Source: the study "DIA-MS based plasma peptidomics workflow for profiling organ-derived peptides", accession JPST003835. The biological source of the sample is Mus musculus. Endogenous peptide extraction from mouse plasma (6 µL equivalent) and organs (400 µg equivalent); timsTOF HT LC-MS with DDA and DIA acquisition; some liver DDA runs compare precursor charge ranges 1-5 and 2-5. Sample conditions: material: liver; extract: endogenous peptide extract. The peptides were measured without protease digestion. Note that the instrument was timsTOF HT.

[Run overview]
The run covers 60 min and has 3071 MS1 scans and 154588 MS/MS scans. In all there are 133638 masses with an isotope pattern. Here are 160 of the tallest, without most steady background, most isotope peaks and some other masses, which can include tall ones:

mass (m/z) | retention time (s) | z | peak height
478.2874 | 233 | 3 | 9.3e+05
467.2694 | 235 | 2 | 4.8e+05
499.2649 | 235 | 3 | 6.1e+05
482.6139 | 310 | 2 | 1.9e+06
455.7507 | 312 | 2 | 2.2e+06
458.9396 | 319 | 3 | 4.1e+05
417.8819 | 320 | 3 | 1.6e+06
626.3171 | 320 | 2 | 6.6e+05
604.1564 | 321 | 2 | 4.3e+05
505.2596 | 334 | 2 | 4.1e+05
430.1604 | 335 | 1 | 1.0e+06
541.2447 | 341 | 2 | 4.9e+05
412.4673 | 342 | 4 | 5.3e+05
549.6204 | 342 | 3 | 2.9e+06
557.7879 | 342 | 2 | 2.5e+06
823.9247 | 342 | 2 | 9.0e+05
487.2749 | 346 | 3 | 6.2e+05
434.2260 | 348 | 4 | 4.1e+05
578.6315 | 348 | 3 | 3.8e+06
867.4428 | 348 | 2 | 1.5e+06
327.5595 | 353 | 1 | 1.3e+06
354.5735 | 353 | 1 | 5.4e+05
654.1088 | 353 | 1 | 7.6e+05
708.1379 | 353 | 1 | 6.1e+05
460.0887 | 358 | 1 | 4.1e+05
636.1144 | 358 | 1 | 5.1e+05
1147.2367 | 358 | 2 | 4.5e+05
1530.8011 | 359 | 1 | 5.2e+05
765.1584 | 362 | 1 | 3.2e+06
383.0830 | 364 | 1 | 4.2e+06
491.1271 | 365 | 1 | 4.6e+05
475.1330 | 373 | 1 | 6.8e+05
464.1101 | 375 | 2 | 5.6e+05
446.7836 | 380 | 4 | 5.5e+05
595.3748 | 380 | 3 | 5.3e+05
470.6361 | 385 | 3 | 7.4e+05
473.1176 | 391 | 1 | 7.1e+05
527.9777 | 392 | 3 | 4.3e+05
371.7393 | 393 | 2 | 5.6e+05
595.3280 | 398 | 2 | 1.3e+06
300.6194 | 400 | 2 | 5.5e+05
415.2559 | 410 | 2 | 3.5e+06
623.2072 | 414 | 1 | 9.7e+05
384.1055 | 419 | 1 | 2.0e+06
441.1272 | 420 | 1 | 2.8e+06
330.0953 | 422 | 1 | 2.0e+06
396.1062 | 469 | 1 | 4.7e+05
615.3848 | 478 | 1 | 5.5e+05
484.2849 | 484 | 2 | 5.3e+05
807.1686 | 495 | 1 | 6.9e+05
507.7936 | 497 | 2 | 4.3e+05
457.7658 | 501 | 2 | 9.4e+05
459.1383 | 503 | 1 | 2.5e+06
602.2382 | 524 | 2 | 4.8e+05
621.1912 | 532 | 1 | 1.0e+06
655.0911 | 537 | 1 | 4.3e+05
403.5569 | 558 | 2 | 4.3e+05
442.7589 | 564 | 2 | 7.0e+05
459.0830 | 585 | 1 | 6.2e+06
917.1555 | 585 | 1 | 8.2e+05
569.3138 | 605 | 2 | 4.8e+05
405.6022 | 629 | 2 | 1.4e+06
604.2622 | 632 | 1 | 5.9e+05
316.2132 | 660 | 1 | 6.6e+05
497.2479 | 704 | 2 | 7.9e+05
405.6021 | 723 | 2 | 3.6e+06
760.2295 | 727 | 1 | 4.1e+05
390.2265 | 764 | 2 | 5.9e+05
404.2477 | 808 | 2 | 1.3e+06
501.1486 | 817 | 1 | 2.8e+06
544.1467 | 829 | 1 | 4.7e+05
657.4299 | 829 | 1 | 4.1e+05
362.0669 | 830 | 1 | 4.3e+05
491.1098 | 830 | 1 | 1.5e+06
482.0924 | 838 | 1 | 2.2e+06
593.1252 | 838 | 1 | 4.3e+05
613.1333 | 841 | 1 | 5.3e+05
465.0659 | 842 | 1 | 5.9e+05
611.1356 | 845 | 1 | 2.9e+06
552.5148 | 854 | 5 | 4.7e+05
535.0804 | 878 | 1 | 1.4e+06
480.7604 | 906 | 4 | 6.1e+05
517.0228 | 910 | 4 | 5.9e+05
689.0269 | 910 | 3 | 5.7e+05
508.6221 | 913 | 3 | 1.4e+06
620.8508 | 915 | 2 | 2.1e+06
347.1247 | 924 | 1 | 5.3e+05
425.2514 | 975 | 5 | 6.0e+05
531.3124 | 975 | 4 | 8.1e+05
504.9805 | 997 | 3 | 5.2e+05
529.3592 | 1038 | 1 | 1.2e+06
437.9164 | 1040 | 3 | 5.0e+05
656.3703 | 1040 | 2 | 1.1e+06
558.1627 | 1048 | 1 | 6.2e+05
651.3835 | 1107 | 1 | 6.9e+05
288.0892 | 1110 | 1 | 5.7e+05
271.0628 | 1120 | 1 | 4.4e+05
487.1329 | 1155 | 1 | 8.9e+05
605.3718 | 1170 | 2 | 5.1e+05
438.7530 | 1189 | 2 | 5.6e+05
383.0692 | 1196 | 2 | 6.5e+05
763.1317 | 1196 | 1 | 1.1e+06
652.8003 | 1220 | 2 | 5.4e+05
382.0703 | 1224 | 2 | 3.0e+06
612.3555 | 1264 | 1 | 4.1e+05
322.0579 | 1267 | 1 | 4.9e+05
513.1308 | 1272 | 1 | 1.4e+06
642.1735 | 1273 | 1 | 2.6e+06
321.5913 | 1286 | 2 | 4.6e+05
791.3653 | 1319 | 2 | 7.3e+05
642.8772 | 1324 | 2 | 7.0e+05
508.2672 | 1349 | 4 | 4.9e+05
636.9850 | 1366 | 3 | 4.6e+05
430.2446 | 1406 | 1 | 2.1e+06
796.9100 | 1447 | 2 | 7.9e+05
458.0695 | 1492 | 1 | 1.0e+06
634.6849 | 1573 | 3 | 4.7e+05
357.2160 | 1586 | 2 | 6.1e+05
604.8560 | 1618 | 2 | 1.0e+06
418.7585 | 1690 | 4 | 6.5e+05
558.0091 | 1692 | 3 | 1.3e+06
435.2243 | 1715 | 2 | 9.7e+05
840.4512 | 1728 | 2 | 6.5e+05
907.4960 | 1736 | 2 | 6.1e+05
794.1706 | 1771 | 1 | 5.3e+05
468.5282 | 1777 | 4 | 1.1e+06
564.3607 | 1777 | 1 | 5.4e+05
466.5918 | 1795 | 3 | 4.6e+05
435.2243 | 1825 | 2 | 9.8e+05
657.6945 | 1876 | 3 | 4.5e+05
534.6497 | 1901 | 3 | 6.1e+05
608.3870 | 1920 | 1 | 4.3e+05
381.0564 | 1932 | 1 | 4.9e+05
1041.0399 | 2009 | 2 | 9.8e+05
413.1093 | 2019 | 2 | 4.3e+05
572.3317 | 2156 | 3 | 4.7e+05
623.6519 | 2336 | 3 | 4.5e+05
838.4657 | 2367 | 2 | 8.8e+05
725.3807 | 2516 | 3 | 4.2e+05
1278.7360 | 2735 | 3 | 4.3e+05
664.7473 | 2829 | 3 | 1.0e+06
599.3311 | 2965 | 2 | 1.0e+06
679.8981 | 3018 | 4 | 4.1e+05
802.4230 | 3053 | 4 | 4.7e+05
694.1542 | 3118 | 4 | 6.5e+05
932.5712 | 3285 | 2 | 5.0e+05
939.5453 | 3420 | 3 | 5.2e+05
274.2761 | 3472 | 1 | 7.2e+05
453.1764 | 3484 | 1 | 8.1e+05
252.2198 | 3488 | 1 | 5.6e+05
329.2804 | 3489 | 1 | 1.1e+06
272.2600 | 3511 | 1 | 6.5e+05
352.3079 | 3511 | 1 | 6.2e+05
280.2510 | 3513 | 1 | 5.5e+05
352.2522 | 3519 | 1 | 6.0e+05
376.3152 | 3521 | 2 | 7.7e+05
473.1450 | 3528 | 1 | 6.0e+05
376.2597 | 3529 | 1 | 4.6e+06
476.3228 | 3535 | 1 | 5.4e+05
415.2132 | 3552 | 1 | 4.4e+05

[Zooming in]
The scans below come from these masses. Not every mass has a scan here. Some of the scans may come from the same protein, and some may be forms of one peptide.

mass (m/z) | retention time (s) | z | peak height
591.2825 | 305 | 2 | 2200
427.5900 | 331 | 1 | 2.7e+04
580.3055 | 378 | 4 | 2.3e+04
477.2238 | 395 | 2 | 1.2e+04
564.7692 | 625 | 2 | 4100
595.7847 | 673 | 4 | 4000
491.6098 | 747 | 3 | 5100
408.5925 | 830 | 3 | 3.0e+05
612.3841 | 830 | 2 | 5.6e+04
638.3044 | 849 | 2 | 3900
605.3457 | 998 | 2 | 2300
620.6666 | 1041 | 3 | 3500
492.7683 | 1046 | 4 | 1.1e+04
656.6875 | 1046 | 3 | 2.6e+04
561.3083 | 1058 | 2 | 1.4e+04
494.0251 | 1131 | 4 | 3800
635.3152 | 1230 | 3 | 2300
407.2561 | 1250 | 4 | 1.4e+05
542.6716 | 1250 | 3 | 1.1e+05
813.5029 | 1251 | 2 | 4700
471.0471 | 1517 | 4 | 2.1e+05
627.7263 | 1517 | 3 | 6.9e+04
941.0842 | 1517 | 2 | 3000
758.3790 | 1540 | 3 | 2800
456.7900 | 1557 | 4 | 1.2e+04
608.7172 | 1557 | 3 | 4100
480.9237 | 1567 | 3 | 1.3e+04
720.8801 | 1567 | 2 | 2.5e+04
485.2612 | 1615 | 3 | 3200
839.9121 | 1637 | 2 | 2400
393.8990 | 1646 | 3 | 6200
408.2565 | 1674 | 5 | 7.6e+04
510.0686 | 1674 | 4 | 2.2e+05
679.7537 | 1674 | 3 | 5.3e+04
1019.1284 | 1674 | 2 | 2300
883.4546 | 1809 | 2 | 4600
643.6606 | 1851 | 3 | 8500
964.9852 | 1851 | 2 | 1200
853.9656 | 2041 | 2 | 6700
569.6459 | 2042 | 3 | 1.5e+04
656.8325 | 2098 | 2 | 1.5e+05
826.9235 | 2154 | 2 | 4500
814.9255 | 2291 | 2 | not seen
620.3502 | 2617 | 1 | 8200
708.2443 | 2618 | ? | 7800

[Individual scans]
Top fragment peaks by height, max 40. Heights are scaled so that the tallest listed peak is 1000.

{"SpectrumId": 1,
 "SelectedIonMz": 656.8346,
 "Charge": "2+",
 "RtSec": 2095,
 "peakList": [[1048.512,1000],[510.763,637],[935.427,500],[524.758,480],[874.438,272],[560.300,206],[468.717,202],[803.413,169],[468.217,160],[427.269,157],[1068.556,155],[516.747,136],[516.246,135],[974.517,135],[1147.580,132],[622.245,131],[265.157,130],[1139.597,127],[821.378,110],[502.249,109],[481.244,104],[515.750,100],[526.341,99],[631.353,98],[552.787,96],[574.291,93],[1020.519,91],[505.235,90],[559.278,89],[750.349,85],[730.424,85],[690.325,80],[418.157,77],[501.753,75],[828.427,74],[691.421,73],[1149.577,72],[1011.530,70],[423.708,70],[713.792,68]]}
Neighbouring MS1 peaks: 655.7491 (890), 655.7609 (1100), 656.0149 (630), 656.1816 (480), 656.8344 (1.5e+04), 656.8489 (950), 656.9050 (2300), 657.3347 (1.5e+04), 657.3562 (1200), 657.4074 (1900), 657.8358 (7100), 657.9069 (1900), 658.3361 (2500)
Possible peptides: {"SSAGDGFKANLVF": 0.99}
Source protein: Sterol carrier protein 2 (Scp2, P32020)
Peak assignments: b11 1048.51 | b10 935.43 | b11++ 524.76 | b10++ 468.22 | int(KANL) 427.27 | b11-NH3++ isotope 516.75 | b11-NH3++ 516.25 | b12 1147.58 | b7 622.25 | y2 265.16 | b9 821.38 | b11-H2O++ 515.75 | b12++ 574.29 | a11 1020.52 | b8 750.35 | b5 418.16 | y6 691.42

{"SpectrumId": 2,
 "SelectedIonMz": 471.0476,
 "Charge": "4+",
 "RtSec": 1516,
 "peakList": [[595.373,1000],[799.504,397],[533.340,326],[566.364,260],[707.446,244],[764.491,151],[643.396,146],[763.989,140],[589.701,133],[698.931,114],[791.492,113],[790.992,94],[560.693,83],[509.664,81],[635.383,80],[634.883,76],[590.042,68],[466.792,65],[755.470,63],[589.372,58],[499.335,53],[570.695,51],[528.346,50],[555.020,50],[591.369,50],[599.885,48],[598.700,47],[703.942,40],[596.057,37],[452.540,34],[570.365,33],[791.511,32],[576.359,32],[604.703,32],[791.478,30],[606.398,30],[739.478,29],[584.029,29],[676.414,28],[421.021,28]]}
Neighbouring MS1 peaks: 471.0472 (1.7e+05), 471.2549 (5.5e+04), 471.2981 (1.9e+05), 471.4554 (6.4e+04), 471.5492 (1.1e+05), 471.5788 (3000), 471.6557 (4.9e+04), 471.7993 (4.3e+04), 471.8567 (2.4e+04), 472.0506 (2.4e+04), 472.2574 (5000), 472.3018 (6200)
Possible peptides: {"PSVALKSPRLRRVFVVG": 0.99}
Source protein: Sterol carrier protein 2 (Scp2, P32020)
Peak assignments: y16+++ 595.37 | y14++ 799.50 | y14+++ 533.34 | y15+++ 566.36 | y12++ 707.45 | y13++ isotope 764.49 | y11++ 643.40 | y13++ 763.99 | y12-NH3++ 698.93 | y14-NH3++ isotope 791.49 | y14-NH3++ 790.99 | y13+++ 509.66 | y11-NH3++ isotope 635.38 | y11-NH3++ 634.88 | precursor-NH3++++ 466.79 | y13-NH3++ 755.47 | y10-NH3++ 591.37 | y10++ 599.89 | y6 676.41

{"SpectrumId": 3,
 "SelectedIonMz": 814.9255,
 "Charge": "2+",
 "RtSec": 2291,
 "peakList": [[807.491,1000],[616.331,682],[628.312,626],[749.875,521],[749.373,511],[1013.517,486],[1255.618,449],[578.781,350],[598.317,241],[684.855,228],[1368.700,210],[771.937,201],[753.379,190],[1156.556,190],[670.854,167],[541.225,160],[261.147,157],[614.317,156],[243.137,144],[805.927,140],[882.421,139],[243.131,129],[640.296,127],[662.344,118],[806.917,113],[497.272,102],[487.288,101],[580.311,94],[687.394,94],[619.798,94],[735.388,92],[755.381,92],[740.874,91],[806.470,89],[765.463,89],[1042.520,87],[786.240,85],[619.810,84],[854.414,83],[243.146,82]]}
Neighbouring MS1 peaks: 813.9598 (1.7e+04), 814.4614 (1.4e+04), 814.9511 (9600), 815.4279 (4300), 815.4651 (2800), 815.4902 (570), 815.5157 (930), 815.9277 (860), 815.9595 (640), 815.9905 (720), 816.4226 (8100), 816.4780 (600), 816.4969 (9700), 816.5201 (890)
Possible peptides: {"EKSGLTPNDVDVIEL": 0.90}
Source protein: Sterol carrier protein 2 (Scp2, P32020)
Peak assignments: b6 616.33 | b12++ 628.31 | b14++ isotope 749.88 | b14++ 749.37 | y9 1013.52 | b12 1255.62 | b11++ 578.78 | b6-H2O 598.32 | b13++ 684.86 | b13 1368.70 | b11 1156.56 | int(PNDVD) 541.23 | y2 261.15 | precursor-H2O++ 805.93 | y2-H2O 243.13 | int(PNDVDV) 640.30 | b5-H2O 497.27 | y6 687.39 | b12-NH3++ 619.80

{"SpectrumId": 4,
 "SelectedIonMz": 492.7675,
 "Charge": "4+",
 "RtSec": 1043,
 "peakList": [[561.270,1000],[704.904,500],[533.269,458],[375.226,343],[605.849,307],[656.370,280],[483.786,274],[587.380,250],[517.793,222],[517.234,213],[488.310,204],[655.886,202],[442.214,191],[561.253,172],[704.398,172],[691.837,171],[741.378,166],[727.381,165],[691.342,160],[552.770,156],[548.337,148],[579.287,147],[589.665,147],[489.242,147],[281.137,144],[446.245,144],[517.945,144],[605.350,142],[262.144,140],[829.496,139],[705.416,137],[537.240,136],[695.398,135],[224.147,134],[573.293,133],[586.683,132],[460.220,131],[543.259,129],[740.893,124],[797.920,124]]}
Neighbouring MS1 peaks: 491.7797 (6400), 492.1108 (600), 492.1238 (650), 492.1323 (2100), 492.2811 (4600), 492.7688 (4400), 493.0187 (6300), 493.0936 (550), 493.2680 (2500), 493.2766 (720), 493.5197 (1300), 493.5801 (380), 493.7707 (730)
Possible peptides: {"SDRTTPTDKHIEVLIDK": 0.99}
Source protein: Sterol carrier protein 2 (Scp2, P32020)
Peak assignments: b5 561.27 | a5 533.27 | y3 375.23 | y8++ 483.79 | y5 587.38 | y4 488.31 | b4-H2O 442.21 | y12++ 704.40 | b12++ 691.34 | b5++ 281.14 | y10++ 605.35 | y2 262.14 | y7 829.50 | y12-H2O++ 695.40 | b4 460.22 | b5-H2O 543.26

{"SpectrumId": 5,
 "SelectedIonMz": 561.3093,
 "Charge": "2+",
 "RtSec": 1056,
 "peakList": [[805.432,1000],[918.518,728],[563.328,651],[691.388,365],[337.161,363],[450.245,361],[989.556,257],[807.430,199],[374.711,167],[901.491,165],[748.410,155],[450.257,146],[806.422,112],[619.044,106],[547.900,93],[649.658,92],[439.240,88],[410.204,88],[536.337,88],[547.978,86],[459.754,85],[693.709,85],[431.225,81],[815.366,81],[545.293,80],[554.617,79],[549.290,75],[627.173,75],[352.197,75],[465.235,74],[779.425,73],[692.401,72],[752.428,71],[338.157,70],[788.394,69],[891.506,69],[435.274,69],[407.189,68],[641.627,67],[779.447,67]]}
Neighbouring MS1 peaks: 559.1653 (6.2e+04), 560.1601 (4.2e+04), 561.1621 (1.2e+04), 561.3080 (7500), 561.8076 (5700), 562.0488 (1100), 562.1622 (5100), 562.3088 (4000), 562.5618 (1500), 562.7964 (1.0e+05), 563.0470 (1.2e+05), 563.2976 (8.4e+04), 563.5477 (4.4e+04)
Possible peptides: {"AHQLIQGGLAN": 0.99}
Source protein: Sterol carrier protein 2 (Scp2, P32020)
Peak assignments: b8 805.43 | b9 918.52 | b5 563.33 | b6 691.39 | b3 337.16 | b4 450.25 | b10 989.56 | b7++ 374.71 | b9-NH3 901.49 | b7 748.41 | y5 431.23

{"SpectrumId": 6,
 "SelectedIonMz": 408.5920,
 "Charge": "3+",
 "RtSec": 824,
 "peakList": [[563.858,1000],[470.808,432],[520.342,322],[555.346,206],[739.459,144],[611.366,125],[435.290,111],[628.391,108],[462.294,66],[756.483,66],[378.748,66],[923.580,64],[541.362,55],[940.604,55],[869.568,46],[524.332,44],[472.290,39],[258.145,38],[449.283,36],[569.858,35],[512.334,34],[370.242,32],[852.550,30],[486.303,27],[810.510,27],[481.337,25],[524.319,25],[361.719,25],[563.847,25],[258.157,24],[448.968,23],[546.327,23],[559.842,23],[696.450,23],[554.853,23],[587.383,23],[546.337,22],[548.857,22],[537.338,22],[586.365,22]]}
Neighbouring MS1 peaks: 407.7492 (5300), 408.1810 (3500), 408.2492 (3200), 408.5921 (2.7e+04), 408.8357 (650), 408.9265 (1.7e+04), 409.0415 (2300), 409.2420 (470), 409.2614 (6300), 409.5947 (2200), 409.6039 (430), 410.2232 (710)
Against scan 2, this peptide measures about 657.41 Da lighter. Shifted by that mass, divided by the ion's charge: that scan's y12++ to 378.75 (y6++ here), y13++ to 435.29 (y7++ here), y14++ to 470.81 (y8++ here).
Possible peptides: {"PSVALKSPRLR": 0.99}
Source protein: Sterol carrier protein 2 (Scp2, P32020)
Peak assignments: y10++ 563.86 | y8++ 470.81 | y9++ 520.34 | y10-NH3++ 555.35 | y6-NH3 739.46 | y5-NH3 611.37 | y7++ 435.29 | y5 628.39 | y8-NH3++ 462.29 | y6 756.48 | y6++ 378.75 | y8-NH3 923.58 | y4 541.36 | y8 940.60 | y7 869.57 | y4-NH3 524.33 | int(SVA) 258.15 | y7-NH3 852.55 | y10-H2O++ 554.85

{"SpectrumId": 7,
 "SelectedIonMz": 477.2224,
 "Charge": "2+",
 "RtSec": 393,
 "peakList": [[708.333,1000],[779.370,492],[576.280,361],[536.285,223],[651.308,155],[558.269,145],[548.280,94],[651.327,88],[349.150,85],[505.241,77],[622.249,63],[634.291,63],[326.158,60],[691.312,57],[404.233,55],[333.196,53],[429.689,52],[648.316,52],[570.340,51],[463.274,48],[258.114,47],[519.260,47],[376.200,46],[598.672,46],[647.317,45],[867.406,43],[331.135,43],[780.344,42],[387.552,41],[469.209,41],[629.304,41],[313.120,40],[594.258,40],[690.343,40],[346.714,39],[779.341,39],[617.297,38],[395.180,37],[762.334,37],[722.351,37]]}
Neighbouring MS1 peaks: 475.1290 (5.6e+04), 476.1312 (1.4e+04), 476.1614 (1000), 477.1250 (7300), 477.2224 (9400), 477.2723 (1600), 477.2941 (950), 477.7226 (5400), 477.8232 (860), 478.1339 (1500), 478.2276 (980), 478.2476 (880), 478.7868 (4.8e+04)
Possible peptides: {"SSAGDGFKAN": 0.99}
Source protein: Sterol carrier protein 2 (Scp2, P32020)
Peak assignments: y7 708.33 | y8 779.37 | y5 536.29 | y6 651.31 | b7 622.25 | y6-NH3 634.29 | y6++ 326.16 | y7-NH3 691.31 | int(GFKA) 404.23 | y5-NH3 519.26

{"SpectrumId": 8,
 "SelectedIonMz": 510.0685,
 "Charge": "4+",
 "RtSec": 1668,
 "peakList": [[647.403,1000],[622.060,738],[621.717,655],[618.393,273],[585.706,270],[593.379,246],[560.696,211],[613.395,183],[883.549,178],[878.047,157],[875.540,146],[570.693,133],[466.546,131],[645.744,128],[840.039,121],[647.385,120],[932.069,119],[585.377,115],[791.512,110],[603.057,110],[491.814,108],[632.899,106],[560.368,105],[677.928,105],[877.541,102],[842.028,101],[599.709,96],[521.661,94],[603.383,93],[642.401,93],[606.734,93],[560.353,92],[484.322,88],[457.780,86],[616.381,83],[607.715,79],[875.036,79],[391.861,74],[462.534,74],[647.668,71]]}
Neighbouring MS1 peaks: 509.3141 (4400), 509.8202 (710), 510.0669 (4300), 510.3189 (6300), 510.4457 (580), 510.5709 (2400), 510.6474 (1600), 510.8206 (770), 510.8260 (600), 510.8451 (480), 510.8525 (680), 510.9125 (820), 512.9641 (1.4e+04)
Relative to scan 2, the neutral mass is about 156.08 Da heavier. Moved by the same mass, divided by the ion's charge: scan 2's y10++ to 677.93 (y12++ here), y13++ to 842.03 (y15++ here), y14++ to 877.54 (y16++ here), y14+++ to 585.38 (y16+++ here), y15+++ to 618.39 (y17+++ here).
Possible peptides: {"PSVALKSPRLRRVFVVGVG": 0.90}
Source protein: Sterol carrier protein 2 (Scp2, P32020)
Peak assignments: y18+++ 647.40 | b17+++ 621.72 | y17+++ 618.39 | y16++ isotope 878.05 | b17++ 932.07 | y16+++ 585.38 | y12++ 677.93 | y16++ 877.54 | y15++ 842.03 | b11++ 603.38

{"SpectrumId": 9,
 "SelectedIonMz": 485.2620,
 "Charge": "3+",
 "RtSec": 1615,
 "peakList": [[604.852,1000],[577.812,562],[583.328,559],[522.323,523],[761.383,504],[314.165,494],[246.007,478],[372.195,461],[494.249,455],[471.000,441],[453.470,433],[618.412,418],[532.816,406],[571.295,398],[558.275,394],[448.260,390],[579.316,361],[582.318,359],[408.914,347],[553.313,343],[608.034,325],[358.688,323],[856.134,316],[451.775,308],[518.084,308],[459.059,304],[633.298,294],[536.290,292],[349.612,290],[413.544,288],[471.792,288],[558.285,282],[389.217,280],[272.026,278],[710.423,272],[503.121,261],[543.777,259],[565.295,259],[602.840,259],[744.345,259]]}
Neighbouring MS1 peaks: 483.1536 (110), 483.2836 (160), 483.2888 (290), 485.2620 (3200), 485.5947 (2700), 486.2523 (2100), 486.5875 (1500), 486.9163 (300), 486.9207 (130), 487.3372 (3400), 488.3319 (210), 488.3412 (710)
Possible peptides: {"SRQWWKDVVLH": 0.99}
Source protein: Haloacid dehalogenase-like hydrolase domain-containing protein 3 (Hdhd3, Q9CYW4)
Peak assignments: b3 372.20 | b7++ 494.25 | b4 558.28 | y5 582.32 | y6 710.42 | b8++ 543.78 | b5 744.35

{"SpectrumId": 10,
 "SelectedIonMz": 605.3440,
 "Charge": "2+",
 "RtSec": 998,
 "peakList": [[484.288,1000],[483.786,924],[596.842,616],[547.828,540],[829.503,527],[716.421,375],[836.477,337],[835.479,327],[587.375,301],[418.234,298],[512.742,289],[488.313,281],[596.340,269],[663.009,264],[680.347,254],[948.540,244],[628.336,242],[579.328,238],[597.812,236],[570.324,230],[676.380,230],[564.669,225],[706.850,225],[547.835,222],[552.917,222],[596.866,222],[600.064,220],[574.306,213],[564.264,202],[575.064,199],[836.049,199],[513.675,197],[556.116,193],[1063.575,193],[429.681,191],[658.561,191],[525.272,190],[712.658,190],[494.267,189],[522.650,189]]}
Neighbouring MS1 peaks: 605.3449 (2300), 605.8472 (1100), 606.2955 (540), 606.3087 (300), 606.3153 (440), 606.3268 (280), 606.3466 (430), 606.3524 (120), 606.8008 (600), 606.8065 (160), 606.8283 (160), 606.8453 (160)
Relative to scan 4, the neutral mass is about 758.37 Da lighter. Recurring here: scan 4's y4, y5, y7 and y8++.
Possible peptides: {"DKHIEVLIDK": 0.99}
Source protein: Sterol carrier protein 2 (Scp2, P32020)
Peak assignments: y8++ isotope 484.29 | y8++ 483.79 | precursor-NH3++ 596.84 | y7 829.50 | y6 716.42 | b7 isotope 836.48 | b7 835.48 | y5 587.38 | b7++ 418.23 | y4 488.31 | precursor-H2O++ 596.34 | b8 948.54 | y9++ 547.84 | b9 1063.58 | b4 494.27

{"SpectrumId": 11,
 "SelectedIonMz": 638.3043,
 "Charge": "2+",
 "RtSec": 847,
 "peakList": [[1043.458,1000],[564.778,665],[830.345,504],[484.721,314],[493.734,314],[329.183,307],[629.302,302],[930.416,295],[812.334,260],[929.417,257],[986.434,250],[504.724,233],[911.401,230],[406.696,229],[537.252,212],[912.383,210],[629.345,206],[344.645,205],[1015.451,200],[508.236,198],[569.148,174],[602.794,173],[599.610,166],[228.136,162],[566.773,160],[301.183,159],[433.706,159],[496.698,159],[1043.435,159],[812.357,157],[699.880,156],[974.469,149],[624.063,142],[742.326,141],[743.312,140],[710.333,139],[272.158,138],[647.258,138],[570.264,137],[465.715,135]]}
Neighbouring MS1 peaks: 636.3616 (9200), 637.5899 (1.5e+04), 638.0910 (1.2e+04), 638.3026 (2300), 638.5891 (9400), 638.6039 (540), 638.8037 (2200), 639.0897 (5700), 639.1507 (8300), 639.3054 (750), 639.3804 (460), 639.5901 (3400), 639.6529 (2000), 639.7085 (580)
Possible peptides: {"FHQDQSSVGGLT": 0.99}
Source protein: Atypical kinase COQ8A, mitochondrial (Coq8a, Q60936)
Peak assignments: b10 1043.46 | b7 830.35 | b9-H2O++ 484.72 | y4-H2O 329.18 | precursor-H2O++ 629.30 | b8 isotope 930.42 | b7-H2O 812.33 | b8 929.42 | b9 986.43 | b8-H2O 911.40 | b8-NH3 912.38 | int(GGL) 228.14 | b6 743.31 | y3-H2O 272.16 | b11-NH3++ 570.26

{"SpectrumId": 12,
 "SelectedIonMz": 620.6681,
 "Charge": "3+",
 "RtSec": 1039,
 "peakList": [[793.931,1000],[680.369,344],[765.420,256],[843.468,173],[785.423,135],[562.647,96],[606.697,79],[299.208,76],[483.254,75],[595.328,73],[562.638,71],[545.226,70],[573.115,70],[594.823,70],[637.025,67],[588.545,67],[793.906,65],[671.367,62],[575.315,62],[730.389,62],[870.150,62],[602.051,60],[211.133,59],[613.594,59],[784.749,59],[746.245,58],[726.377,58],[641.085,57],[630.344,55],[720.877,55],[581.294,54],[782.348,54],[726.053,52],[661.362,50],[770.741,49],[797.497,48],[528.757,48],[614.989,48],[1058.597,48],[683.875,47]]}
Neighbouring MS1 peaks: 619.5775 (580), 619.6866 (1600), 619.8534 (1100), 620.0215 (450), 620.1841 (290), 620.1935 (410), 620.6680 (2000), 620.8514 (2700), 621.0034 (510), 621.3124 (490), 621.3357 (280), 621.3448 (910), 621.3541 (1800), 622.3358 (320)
Possible peptides: {"SSVGGLTAEDIEKARQAK": 0.90}
Source protein: Atypical kinase COQ8A, mitochondrial (Coq8a, Q60936)
Peak assignments: y15++ 793.93 | y12++ 680.37 | y14++ 765.42 | y16++ 843.47 | y15-NH3++ 785.42 | y16+++ 562.65 | b6-H2O 483.25 | y12-H2O++ 671.37 | precursor-NH3+++ 614.99 | y9 1058.60

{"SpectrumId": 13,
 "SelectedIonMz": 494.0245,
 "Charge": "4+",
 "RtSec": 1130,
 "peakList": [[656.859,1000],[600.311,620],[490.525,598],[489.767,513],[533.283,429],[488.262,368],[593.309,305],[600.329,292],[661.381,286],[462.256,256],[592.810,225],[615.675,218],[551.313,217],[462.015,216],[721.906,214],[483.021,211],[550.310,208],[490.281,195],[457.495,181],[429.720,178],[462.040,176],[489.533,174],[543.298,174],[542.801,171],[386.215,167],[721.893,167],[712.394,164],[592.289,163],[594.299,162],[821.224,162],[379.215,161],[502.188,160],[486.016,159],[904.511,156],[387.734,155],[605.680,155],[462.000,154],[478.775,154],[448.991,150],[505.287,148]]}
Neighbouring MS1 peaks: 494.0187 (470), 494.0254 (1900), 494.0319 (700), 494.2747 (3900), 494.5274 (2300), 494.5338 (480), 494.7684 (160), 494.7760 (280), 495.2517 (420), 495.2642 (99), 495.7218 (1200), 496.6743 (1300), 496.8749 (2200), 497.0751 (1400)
Possible peptides: {"QRTFKLDYSRDRFLK": 0.90}
Source protein: Beta-galactosidase (Glb1, P23780)
Peak assignments: y10++ 656.86 | y9++ 600.31 | precursor-NH3++++ 489.77 | b4 533.28 | b5 661.38 | y14+++ 615.68 | y8++ isotope 543.30 | y8++ 542.80 | b3 386.22 | y11-NH3++ 712.39 | b6++ 387.73 | a4 505.29

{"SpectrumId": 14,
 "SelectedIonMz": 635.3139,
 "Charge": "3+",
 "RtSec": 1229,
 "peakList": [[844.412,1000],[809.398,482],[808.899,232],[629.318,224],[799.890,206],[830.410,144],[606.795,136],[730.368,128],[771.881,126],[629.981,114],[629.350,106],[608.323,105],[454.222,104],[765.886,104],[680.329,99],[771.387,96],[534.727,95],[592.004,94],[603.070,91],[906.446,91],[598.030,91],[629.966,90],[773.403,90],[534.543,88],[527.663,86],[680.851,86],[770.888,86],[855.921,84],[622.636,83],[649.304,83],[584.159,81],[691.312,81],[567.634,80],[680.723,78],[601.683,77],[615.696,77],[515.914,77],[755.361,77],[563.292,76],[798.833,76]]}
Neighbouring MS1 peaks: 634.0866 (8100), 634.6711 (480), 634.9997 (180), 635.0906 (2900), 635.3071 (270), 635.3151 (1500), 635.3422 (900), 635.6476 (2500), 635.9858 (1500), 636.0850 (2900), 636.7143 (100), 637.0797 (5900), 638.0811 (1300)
Possible peptides: {"FPEAASSFRTHQVSAAPT": 0.90}
Source protein: Sterol carrier protein 2 (Scp2, P32020)
Peak assignments: b16++ 844.41 | b15++ 808.90 | precursor-H2O+++ 629.32 | b15-H2O++ 799.89 | y16++ 830.41 | y14++ 730.37 | y15++ 765.89 | b12++ 680.33

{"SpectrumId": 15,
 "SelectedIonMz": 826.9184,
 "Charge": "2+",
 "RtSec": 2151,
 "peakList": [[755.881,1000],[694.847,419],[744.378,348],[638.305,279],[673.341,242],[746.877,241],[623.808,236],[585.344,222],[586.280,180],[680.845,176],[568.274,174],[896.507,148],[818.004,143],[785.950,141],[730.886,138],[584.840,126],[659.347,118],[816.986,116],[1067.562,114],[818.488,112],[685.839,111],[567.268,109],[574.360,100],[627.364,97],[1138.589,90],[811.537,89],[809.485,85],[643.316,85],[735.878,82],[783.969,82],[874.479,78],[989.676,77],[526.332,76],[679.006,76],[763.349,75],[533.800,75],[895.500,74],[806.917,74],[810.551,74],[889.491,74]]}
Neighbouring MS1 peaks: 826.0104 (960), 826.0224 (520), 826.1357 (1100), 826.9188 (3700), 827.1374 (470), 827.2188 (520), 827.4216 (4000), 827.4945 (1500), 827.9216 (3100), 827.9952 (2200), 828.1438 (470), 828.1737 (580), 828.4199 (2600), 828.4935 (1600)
Relative to scan 1, the neutral mass is about 340.17 Da heavier. Shifted by that mass, divided by the ion's charge: that scan's b10++ to 638.31 (b14++ here), b11++ to 694.85 (b15++ here), b12++ to 744.38 (b16++ here).
Possible peptides: {"AAPTSSAGDGFKANLVF": 0.99}
Source protein: Sterol carrier protein 2 (Scp2, P32020)
Peak assignments: y15++ 755.88 | b15++ 694.85 | b16++ 744.38 | b14++ 638.31 | y15-H2O++ 746.88 | b7 586.28 | b7-H2O 568.27 | y10 1067.56 | b15-H2O++ 685.84 | y11 1138.59 | b8 643.32 | b16-NH3++ 735.88 | y8 895.50

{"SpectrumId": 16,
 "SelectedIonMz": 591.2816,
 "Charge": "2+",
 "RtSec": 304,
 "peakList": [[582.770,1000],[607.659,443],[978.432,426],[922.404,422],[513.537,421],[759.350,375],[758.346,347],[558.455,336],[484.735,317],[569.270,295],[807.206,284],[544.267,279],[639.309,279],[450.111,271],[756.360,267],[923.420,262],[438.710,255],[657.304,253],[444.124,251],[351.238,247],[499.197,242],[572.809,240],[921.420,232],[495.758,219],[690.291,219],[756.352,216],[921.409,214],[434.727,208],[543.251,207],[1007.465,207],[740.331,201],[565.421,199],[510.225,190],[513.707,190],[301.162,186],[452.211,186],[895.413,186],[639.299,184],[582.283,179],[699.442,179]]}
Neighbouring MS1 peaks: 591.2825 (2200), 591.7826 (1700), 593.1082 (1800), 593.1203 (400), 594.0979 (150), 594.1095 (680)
Possible peptides: {"VDRGDNTYGGK": 0.99}
Source protein: Sterol carrier protein 2 (Scp2, P32020)
Peak assignments: precursor-NH3++ 582.77 | b9 978.43 | b7 758.35 | y6 639.31 | b6 657.30 | b8 921.41 | b5 543.25 | b7-H2O 740.33 | precursor-H2O++ 582.28

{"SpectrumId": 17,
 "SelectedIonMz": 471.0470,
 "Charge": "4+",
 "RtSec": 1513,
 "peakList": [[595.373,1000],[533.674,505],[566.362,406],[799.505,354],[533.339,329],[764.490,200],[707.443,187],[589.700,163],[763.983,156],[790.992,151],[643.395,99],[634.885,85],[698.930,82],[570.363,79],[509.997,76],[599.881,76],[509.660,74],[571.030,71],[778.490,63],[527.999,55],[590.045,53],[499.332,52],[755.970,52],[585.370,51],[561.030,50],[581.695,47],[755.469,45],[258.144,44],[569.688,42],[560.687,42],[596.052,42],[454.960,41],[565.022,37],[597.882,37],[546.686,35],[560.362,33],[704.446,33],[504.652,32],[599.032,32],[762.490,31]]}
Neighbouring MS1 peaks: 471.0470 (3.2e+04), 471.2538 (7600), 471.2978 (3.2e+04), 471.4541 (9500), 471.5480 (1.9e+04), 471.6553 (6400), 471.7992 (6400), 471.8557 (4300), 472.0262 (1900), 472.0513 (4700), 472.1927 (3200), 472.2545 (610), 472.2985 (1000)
The same precursor as scan 2 and at about the same time. Shared peaks include that scan's y11++, y12++, y13++, y13+++, y14++, y14+++, y15+++ and y16+++.
Possible peptides: {"PSVALKSPRLRRVFVVG": 0.99}
Source protein: Sterol carrier protein 2 (Scp2, P32020)
Peak assignments: y16+++ 595.37 | y14+++ isotope 533.67 | y15+++ 566.36 | y14++ 799.51 | y14+++ 533.34 | y13++ isotope 764.49 | y12++ 707.44 | y13++ 763.98 | y14-NH3++ 790.99 | y11++ 643.40 | y11-NH3++ 634.89 | y12-NH3++ 698.93 | y13+++ isotope 510.00 | y10++ 599.88 | y13+++ 509.66 | y13-NH3++ isotope 755.97 | y13-NH3++ 755.47 | int(SVA) 258.14 | b15+++ 569.69

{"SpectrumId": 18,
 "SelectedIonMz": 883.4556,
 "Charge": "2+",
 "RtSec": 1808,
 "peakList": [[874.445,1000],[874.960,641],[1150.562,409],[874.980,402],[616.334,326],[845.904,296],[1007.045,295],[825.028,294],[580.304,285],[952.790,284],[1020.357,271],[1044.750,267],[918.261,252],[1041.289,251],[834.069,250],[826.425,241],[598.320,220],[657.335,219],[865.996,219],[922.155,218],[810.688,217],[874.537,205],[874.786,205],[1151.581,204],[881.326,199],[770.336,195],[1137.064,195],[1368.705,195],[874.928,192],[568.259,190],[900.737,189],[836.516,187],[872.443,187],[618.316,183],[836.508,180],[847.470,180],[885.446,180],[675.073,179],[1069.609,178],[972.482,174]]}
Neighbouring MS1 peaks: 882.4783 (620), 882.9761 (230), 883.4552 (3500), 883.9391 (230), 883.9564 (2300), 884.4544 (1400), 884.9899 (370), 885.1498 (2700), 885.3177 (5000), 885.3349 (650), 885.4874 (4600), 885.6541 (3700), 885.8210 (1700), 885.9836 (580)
Relative to scan 3, this peptide measures about 137.06 Da heavier. Recurring here: scan 3's b6 and b13. Shifted by that mass: that scan's y9 to 1150.56 (y10 here).
Possible peptides: {"EKSGLTPNDVDVIELH": 0.60}
Source protein: Sterol carrier protein 2 (Scp2, P32020), if the peptide is right
Peak assignments: precursor-H2O++ 874.45 | y10 1150.56 | b6 616.33 | b6-H2O 598.32 | b13 1368.71 | precursor-NH3++ 874.93

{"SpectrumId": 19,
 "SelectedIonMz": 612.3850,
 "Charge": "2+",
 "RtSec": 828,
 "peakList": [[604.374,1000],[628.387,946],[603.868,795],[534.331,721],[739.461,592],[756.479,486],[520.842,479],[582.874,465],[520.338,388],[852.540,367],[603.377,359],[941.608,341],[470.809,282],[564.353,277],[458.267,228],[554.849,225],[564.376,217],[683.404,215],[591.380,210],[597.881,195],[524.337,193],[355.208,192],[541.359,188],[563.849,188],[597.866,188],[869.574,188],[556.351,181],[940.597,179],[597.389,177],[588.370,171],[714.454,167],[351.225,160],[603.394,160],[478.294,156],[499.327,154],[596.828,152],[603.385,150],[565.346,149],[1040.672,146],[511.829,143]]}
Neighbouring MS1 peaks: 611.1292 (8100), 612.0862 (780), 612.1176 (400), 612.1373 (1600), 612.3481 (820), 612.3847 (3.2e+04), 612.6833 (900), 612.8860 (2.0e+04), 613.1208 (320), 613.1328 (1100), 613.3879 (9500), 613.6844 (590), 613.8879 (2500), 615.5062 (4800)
Same neutral mass as scan 6, at another charge and at about the same time. Shared peaks include that scan's y4, y5, y6, y7, y8, y8++, y9++ and y10++.
Possible peptides: {"PSVALKSPRLR": 0.99}
Source protein: Sterol carrier protein 2 (Scp2, P32020)
Peak assignments: precursor-NH3++ isotope 604.37 | y5 628.39 | precursor-NH3++ 603.87 | y6-NH3 739.46 | y6 756.48 | y9++ isotope 520.84 | y9++ 520.34 | y7-NH3 852.54 | precursor-H2O++ 603.38 | y8++ 470.81 | y10-H2O++ 554.85 | b7 683.40 | y4-NH3 524.34 | y4 541.36 | y10++ 563.85 | y7 869.57 | y8 940.60 | y9-NH3++ 511.83

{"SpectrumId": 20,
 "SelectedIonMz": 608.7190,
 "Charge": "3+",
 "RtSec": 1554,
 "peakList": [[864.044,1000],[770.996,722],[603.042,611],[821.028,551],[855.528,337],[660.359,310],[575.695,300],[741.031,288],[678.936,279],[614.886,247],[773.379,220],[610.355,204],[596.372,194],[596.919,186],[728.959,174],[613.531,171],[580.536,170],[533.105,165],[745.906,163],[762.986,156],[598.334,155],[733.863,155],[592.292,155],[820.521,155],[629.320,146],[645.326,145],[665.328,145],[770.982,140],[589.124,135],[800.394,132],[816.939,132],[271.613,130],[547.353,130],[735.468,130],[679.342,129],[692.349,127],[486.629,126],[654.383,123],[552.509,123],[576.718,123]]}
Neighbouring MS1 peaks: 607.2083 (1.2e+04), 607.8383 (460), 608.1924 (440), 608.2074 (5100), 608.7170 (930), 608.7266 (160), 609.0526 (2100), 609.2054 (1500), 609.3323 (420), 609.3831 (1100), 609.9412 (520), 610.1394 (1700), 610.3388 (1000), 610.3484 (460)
Compared with scan 17, this peptide measures about 57.02 Da lighter. Shifted by that mass, divided by the ion's charge: that scan's y11++ to 614.89 (y10++ here), y12++ to 678.94 (y11++ here), y13++ to 735.47 (y12++ here), y14++ to 771.00 (y13++ here), y15+++ to 547.35 (y14+++ here).
Possible peptides: {"PSVALKSPRLRRVFVV": 0.90}
Source protein: Sterol carrier protein 2 (Scp2, P32020)
Peak assignments: y15++ 864.04 | y13++ 771.00 | precursor-NH3+++ 603.04 | y15-NH3++ 855.53 | y11++ 678.94 | y10++ 614.89 | b6 596.37 | y14++ 820.52 | y14+++ 547.35 | y12++ 735.47

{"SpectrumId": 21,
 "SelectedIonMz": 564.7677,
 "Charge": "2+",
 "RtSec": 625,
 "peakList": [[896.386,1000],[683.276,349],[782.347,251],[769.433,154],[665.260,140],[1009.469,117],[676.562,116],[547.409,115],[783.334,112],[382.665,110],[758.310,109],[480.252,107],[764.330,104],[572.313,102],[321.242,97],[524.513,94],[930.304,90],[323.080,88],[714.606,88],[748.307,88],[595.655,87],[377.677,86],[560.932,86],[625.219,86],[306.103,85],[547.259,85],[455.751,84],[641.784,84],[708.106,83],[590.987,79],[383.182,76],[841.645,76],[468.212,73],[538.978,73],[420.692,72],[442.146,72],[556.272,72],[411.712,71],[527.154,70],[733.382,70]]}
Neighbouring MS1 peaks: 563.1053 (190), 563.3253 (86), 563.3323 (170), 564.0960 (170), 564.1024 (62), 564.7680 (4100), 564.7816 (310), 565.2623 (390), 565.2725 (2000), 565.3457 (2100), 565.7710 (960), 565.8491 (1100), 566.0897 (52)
Relative to scan 11, this peptide measures about 147.07 Da lighter. Moved by the same mass: that scan's b7 to 683.28 (b6 here), b8 to 782.35 (b7 here), b10 to 896.39 (b9 here).
Possible peptides: {"HQDQSSVGGLT": 0.90}
Source protein: Atypical kinase COQ8A, mitochondrial (Coq8a, Q60936)
Peak assignments: b9 896.39 | b6 683.28 | b7 782.35 | b6-H2O 665.26 | b10 1009.47 | b7-H2O++ 382.67 | b7-H2O 764.33

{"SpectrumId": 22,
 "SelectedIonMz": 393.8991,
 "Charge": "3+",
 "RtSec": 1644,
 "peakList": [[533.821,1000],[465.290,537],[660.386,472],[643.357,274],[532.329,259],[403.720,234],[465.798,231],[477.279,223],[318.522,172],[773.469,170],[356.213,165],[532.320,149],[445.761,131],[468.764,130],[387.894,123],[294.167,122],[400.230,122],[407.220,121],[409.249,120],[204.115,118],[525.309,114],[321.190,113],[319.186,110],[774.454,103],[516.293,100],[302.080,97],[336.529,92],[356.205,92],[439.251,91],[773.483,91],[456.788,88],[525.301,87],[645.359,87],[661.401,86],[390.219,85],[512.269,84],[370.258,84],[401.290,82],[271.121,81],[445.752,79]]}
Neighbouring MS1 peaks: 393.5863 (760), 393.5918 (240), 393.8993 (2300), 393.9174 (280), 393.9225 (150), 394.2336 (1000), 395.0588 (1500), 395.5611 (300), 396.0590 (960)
Possible peptides: {"(ac)-AHRLQMRLL": 0.99}
Source protein: Haloacid dehalogenase-like hydrolase domain-containing protein 3 (Hdhd3, Q9CYW4)
Peak assignments: y8++ 533.82 | y7++ 465.29 | y5 660.39 | y5-NH3 643.36 | y4 532.33 | y6 773.47 | y8+++ 356.21 | precursor-H2O+++ 387.89 | int(HR) 294.17 | b3 407.22 | y8-NH3++ 525.31 | y3 401.29

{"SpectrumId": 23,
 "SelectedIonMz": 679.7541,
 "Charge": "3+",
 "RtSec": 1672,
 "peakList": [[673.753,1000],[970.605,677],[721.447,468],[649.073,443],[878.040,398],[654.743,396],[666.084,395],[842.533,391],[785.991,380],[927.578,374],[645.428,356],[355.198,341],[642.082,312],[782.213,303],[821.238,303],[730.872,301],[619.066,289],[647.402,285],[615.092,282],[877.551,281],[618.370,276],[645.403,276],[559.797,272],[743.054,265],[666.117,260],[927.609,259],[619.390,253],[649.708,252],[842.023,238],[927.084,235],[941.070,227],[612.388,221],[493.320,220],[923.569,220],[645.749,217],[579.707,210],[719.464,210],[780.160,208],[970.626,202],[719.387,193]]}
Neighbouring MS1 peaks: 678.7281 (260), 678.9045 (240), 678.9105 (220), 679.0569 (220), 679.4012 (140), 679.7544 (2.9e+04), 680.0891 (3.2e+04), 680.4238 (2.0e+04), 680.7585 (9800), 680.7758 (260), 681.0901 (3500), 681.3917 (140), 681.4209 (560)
Same neutral mass as scan 8, in a different charge state and at about the same time. Recurring here: that scan's y15++, y16++ and y18+++.
Possible peptides: {"PSVALKSPRLRRVFVVGVG": 0.90}
Source protein: Sterol carrier protein 2 (Scp2, P32020)
Peak assignments: precursor-H2O+++ 673.75 | y18++ 970.61 | y13++ 721.45 | y17++ isotope 927.58 | b4 355.20 | y18+++ 647.40 | y16++ 877.55 | y15++ 842.02 | y17++ 927.08 | b17-NH3++ 923.57

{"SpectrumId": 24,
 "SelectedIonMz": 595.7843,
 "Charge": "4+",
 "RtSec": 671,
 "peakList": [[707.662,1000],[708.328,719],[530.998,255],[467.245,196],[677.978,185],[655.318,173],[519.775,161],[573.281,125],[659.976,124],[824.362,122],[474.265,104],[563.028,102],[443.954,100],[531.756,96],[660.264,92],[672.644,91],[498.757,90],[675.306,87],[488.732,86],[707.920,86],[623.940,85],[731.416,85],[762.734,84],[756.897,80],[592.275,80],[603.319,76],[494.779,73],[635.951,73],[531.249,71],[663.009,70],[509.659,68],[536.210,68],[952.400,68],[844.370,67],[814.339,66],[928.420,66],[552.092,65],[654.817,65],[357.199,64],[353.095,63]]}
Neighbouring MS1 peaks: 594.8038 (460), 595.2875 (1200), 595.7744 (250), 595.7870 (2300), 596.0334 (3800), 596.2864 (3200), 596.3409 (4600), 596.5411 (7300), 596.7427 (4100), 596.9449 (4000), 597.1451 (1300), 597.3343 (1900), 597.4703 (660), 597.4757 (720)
Possible peptides: {"MKPGGENSRDYPDMAKEAGQKA": 0.90}
Source protein: Sterol carrier protein 2 (Scp2, P32020)
Peak assignments: y20+++ 707.66 | y20++++ 531.00 | y9++ 467.25 | y11++ 573.28 | b18+++ 659.98 | y5 474.27 | y19+++ 675.31 | y7 731.42 | y6 603.32 | y20++++ isotope 531.25 | y12++ 654.82 | b3 357.20

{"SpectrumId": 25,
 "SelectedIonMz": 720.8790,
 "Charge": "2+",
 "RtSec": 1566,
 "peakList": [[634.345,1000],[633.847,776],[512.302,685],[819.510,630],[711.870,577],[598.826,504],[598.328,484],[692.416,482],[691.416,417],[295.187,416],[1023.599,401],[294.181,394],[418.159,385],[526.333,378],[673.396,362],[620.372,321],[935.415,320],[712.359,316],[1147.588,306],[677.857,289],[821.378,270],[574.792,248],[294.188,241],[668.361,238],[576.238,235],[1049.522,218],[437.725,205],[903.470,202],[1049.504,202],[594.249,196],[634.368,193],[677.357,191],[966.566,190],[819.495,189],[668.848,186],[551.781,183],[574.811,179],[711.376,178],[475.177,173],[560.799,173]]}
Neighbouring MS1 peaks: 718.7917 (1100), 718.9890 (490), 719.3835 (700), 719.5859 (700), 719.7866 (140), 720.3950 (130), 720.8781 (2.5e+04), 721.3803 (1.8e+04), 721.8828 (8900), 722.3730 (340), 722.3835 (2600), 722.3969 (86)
Compared with scan 1, this peptide measures about 128.09 Da heavier. Recurring here: that scan's b5, b9, b10 and b12. Moved by the same mass: scan 1's y6 to 819.51 (y7 here).
Possible peptides: {"SSAGDGFKANLVFK": 0.99}
Source protein: Sterol carrier protein 2 (Scp2, P32020)
Peak assignments: y12++ isotope 634.35 | y12++ 633.85 | y9++ 512.30 | y7 819.51 | precursor-H2O++ 711.87 | y11++ isotope 598.83 | y11++ 598.33 | y6 691.42 | y9 1023.60 | y2 294.18 | b5 418.16 | y5 620.37 | b10 935.42 | precursor-NH3++ 712.36 | b12 1147.59 | y13++ isotope 677.86 | b9 821.38 | y13-H2O++ 668.36 | y13++ 677.36 | y8 966.57 | y13-NH3++ 668.85 | b6 475.18

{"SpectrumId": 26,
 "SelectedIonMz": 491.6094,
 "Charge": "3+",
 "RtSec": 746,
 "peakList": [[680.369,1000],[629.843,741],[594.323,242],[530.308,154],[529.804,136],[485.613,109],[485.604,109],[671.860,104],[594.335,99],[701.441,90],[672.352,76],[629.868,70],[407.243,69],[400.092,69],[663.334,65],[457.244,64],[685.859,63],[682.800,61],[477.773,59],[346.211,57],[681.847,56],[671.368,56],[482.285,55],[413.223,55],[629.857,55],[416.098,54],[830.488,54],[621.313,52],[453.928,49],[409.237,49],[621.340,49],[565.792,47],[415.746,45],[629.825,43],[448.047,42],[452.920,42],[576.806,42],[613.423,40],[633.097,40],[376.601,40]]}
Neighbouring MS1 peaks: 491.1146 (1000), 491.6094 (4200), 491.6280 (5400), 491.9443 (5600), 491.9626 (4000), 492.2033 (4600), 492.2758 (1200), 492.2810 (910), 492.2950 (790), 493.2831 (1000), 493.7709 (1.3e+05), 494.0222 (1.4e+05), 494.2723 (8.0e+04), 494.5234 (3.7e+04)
Possible peptides: {"LTAEDIEKARQAK": 0.99}
Source protein: Atypical kinase COQ8A, mitochondrial (Coq8a, Q60936)
Peak assignments: y12++ 680.37 | y11++ 629.84 | y10++ 594.32 | y9++ isotope 530.31 | y9++ 529.80 | precursor-H2O+++ 485.60 | y12-NH3++ 671.86 | y6 701.44 | y3 346.21 | y12-H2O++ 671.37 | y7 830.49 | y11-NH3++ 621.34 | y7++ 415.75

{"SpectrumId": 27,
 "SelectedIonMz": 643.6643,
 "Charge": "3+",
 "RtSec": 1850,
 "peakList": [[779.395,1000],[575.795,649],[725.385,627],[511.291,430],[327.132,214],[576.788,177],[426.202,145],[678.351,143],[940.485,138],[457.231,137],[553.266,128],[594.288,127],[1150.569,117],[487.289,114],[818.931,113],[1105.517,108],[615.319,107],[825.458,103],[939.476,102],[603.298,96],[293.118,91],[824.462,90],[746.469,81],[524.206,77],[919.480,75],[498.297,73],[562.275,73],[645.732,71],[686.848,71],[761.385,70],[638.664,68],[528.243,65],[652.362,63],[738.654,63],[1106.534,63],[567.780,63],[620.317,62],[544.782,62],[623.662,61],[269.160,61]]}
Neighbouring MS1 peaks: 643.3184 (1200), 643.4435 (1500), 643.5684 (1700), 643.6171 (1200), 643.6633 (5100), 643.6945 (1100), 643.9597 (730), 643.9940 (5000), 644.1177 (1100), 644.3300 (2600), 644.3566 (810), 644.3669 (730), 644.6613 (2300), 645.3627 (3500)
Possible peptides: {"YEKSGLTPNDVDVIELH": 0.99}
Source protein: Sterol carrier protein 2 (Scp2, P32020)
Peak assignments: b7 779.40 | y10++ 575.80 | y6 725.39 | y4 511.29 | int(PND) 327.13 | int(PNDV) 426.20 | b6 678.35 | int(DVIE) 457.23 | b10++ 553.27 | b11-NH3++ 594.29 | y10 1150.57 | y15++ 818.93 | b10 1105.52 | y8 939.48 | b2 293.12 | y7 824.46 | b7-H2O 761.39 | y2 269.16

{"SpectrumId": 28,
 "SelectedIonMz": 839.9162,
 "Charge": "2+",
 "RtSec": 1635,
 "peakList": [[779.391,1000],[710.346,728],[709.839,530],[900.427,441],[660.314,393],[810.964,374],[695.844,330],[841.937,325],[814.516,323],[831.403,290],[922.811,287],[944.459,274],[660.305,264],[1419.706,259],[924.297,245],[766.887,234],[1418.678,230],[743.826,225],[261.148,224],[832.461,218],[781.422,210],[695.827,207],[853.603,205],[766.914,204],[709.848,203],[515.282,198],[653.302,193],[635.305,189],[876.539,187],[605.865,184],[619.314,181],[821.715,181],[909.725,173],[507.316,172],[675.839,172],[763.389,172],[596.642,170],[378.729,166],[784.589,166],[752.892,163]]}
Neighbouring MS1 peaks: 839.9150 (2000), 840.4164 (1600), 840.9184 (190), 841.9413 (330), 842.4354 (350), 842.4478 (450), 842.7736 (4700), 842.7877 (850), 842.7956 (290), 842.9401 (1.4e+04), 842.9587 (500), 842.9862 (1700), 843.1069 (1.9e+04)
Possible peptides: {"YEKSGLTPNDVDVIE": 0.60}
Source protein: Sterol carrier protein 2 (Scp2, P32020), if the peptide is right
Peak assignments: b7 779.39 | y8 900.43 | b12++ 660.31 | precursor-NH3++ 831.40 | b13 1418.68 | y2 261.15 | b13++ 709.85

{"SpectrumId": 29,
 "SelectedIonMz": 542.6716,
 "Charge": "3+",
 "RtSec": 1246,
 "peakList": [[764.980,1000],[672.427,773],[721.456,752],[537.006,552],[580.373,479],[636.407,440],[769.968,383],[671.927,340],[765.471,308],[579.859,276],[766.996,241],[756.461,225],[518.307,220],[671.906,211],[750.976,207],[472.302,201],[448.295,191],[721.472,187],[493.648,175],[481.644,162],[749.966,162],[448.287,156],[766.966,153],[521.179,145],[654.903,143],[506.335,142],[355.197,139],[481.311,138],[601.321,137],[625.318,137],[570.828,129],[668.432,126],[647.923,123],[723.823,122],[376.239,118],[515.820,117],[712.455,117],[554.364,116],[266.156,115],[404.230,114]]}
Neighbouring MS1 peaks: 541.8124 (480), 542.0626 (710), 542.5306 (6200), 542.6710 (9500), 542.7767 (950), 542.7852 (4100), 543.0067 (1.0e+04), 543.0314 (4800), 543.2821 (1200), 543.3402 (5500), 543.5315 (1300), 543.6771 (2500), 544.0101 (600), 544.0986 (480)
Compared with scan 20, this peptide measures about 198.14 Da lighter. Moved by the same mass, divided by the ion's charge: scan 20's y10++ to 515.82 (y8++ here), y11++ to 579.86 (y9++ here), y12++ to 636.41 (y10++ here), y13++ to 671.93 (y11++ here), y14++ to 721.46 (y12++ here).
Possible peptides: {"PSVALKSPRLRRVF": 0.99}
Source protein: Sterol carrier protein 2 (Scp2, P32020)
Peak assignments: y13++ 764.98 | b12-H2O++ 672.43 | y12++ 721.46 | y10++ 636.41 | y11++ 671.93 | y9++ 579.86 | y13-NH3++ 756.46 | y7++ 472.30 | y12+++ isotope 481.64 | y11+++ 448.29 | b4 355.20 | y12+++ 481.31 | y8++ 515.82 | y12-H2O++ 712.46 | y3-NH3 404.23

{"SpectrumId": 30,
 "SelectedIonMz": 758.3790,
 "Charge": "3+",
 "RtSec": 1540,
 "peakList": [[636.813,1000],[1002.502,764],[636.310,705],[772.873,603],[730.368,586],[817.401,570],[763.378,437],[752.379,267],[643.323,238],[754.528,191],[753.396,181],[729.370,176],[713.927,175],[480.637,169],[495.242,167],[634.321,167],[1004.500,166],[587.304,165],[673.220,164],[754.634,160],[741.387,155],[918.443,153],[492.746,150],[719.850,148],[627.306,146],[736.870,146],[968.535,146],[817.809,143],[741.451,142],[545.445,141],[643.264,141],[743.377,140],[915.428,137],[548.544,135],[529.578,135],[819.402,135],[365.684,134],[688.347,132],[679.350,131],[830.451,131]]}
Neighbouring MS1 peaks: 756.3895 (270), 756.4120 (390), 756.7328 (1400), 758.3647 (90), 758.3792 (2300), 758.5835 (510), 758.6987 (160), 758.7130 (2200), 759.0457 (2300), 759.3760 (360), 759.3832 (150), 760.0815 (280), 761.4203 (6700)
Possible peptides: {"SSGPFREAGLPGQATSPMGRVNG": 0.60}
Source protein: Atypical kinase COQ8A, mitochondrial (Coq8a, Q60936), if the peptide is right
Peak assignments: y13++ isotope 636.81 | b10 1002.50 | y13++ 636.31 | y7 730.37 | y8 817.40 | b16-H2O++ 763.38 | precursor-H2O+++ 752.38 | y10++ 495.24 | y9 918.44 | b10-H2O++ 492.75 | b15-H2O++ 719.85 | y13-H2O++ 627.31 | y7++ 365.68

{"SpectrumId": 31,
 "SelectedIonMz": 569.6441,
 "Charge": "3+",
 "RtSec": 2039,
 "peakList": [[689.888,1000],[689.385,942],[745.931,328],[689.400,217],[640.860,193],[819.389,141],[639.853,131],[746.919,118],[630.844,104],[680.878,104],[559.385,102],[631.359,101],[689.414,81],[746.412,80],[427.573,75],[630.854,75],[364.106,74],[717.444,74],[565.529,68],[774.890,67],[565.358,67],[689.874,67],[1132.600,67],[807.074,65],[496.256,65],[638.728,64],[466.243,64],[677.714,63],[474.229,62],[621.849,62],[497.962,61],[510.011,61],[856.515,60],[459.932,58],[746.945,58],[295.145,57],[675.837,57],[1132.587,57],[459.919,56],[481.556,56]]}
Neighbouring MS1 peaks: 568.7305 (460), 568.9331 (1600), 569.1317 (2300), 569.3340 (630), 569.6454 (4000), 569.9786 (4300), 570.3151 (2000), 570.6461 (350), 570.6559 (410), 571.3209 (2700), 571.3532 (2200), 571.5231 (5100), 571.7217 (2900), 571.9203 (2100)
Possible peptides: {"TDLPSTFEEKSIIKV": 0.90}
Source protein: Sterol carrier protein 2 (Scp2, P32020)
Peak assignments: y12++ 689.39 | y13++ 745.93 | y11++ 640.86 | y12-NH3++ 680.88 | y5 559.39

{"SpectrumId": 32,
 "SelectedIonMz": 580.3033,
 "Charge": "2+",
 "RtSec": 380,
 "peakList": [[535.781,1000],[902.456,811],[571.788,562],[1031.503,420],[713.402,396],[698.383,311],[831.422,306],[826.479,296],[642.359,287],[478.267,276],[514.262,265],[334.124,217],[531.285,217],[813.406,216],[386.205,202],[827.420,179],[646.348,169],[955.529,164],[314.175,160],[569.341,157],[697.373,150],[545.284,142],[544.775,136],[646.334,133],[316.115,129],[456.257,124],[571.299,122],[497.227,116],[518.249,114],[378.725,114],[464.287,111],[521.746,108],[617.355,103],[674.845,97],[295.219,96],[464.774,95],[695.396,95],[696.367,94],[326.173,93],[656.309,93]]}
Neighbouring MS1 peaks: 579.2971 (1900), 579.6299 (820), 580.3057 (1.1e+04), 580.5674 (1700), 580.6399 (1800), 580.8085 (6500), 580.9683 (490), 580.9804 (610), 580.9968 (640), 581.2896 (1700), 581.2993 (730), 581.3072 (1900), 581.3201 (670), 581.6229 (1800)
Possible peptides: {"KEAGQKALEDA": 0.99}
Source protein: Sterol carrier protein 2 (Scp2, P32020)
Peak assignments: b10++ 535.78 | y9 902.46 | precursor-NH3++ 571.79 | y10 1031.50 | b7 713.40 | y8 831.42 | b8 826.48 | b6 642.36 | b9++ 478.27 | b5 514.26 | y3 334.12 | y8-H2O 813.41 | b4 386.21 | b9 955.53 | y6 646.33 | y3-H2O 316.12 | precursor-H2O++ 571.30 | b5-NH3 497.23 | y5 518.25 | b7-H2O 695.40 | b7-NH3 696.37

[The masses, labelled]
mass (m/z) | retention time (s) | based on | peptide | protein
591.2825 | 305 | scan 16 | VDRGDNTYGGK | Scp2
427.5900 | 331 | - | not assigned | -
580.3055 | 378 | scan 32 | KEAGQKALEDA | Scp2
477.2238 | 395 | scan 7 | SSAGDGFKAN | Scp2
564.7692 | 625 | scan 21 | HQDQSSVGGLT | Coq8a
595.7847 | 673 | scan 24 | MKPGGENSRDYPDMAKEAGQKA | Scp2
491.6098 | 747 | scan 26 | LTAEDIEKARQAK | Coq8a
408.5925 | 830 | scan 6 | PSVALKSPRLR | Scp2
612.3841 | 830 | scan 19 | PSVALKSPRLR | Scp2
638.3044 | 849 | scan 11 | FHQDQSSVGGLT | Coq8a
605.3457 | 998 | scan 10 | DKHIEVLIDK | Scp2
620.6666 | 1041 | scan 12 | SSVGGLTAEDIEKARQAK | Coq8a
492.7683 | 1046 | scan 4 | SDRTTPTDKHIEVLIDK | Scp2
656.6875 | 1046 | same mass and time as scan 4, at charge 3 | SDRTTPTDKHIEVLIDK | Scp2
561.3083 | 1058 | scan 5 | AHQLIQGGLAN | Scp2
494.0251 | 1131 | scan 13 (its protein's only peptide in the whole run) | QRTFKLDYSRDRFLK | Glb1 (rests on one peptide)
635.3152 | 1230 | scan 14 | FPEAASSFRTHQVSAAPT | Scp2
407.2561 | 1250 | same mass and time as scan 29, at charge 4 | PSVALKSPRLRRVF | Scp2
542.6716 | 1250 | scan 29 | PSVALKSPRLRRVF | Scp2
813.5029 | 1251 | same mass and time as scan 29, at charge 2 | PSVALKSPRLRRVF | Scp2
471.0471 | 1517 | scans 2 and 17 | PSVALKSPRLRRVFVVG | Scp2
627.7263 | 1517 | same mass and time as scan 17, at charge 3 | PSVALKSPRLRRVFVVG | Scp2
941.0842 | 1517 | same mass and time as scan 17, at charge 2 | PSVALKSPRLRRVFVVG | Scp2
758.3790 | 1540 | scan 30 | SSGPFREAGLPGQATSPMGRVNG (uncertain) | Coq8a, if the peptide is right
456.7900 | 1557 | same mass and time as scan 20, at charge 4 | PSVALKSPRLRRVFVV | Scp2
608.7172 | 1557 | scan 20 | PSVALKSPRLRRVFVV | Scp2
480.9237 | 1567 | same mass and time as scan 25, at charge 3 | SSAGDGFKANLVFK | Scp2
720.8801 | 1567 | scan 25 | SSAGDGFKANLVFK | Scp2
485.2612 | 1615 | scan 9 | SRQWWKDVVLH | Hdhd3
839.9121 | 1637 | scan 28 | YEKSGLTPNDVDVIE (uncertain) | Scp2, if the peptide is right
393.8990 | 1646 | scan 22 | (ac)-AHRLQMRLL | Hdhd3
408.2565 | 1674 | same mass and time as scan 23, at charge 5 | PSVALKSPRLRRVFVVGVG | Scp2
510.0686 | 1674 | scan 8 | PSVALKSPRLRRVFVVGVG | Scp2
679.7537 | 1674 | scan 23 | PSVALKSPRLRRVFVVGVG | Scp2
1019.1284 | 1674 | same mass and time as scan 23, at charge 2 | PSVALKSPRLRRVFVVGVG | Scp2
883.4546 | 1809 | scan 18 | EKSGLTPNDVDVIELH (uncertain) | Scp2, if the peptide is right
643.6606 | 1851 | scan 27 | YEKSGLTPNDVDVIELH | Scp2
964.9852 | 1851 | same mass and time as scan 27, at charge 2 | YEKSGLTPNDVDVIELH | Scp2
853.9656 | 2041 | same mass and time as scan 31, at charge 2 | TDLPSTFEEKSIIKV | Scp2
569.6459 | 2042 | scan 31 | TDLPSTFEEKSIIKV | Scp2
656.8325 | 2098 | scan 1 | SSAGDGFKANLVF | Scp2
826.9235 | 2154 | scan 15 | AAPTSSAGDGFKANLVF | Scp2
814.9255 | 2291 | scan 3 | EKSGLTPNDVDVIEL | Scp2
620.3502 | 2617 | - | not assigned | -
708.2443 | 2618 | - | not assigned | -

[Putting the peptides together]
- Scans 1, 2, 3, 4, 5, 6, 7, 8, 10, 14, 15, 16, 17, 19, 20, 23, 24, 25, 27, 29, 31 and 32: 19 peptides of Sterol carrier protein 2 (Scp2, P32020). These scans cover residues 2-20, 25-50, 104-114, 134-150, 261-275, 289-305, 331-341 and 407-438 of its 547 residues. Scans 18 and 28 may belong here too.
- Scans 9 and 22: 2 peptides of Haloacid dehalogenase-like hydrolase domain-containing protein 3 (Hdhd3, Q9CYW4). These scans cover residues 2-10 and 71-81 of its 251 residues.
- Scans 11, 12, 21 and 26: 4 peptides of Atypical kinase COQ8A, mitochondrial (Coq8a, Q60936). These scans cover residues 160-182 of its 645 residues. Scan 30 may belong here too.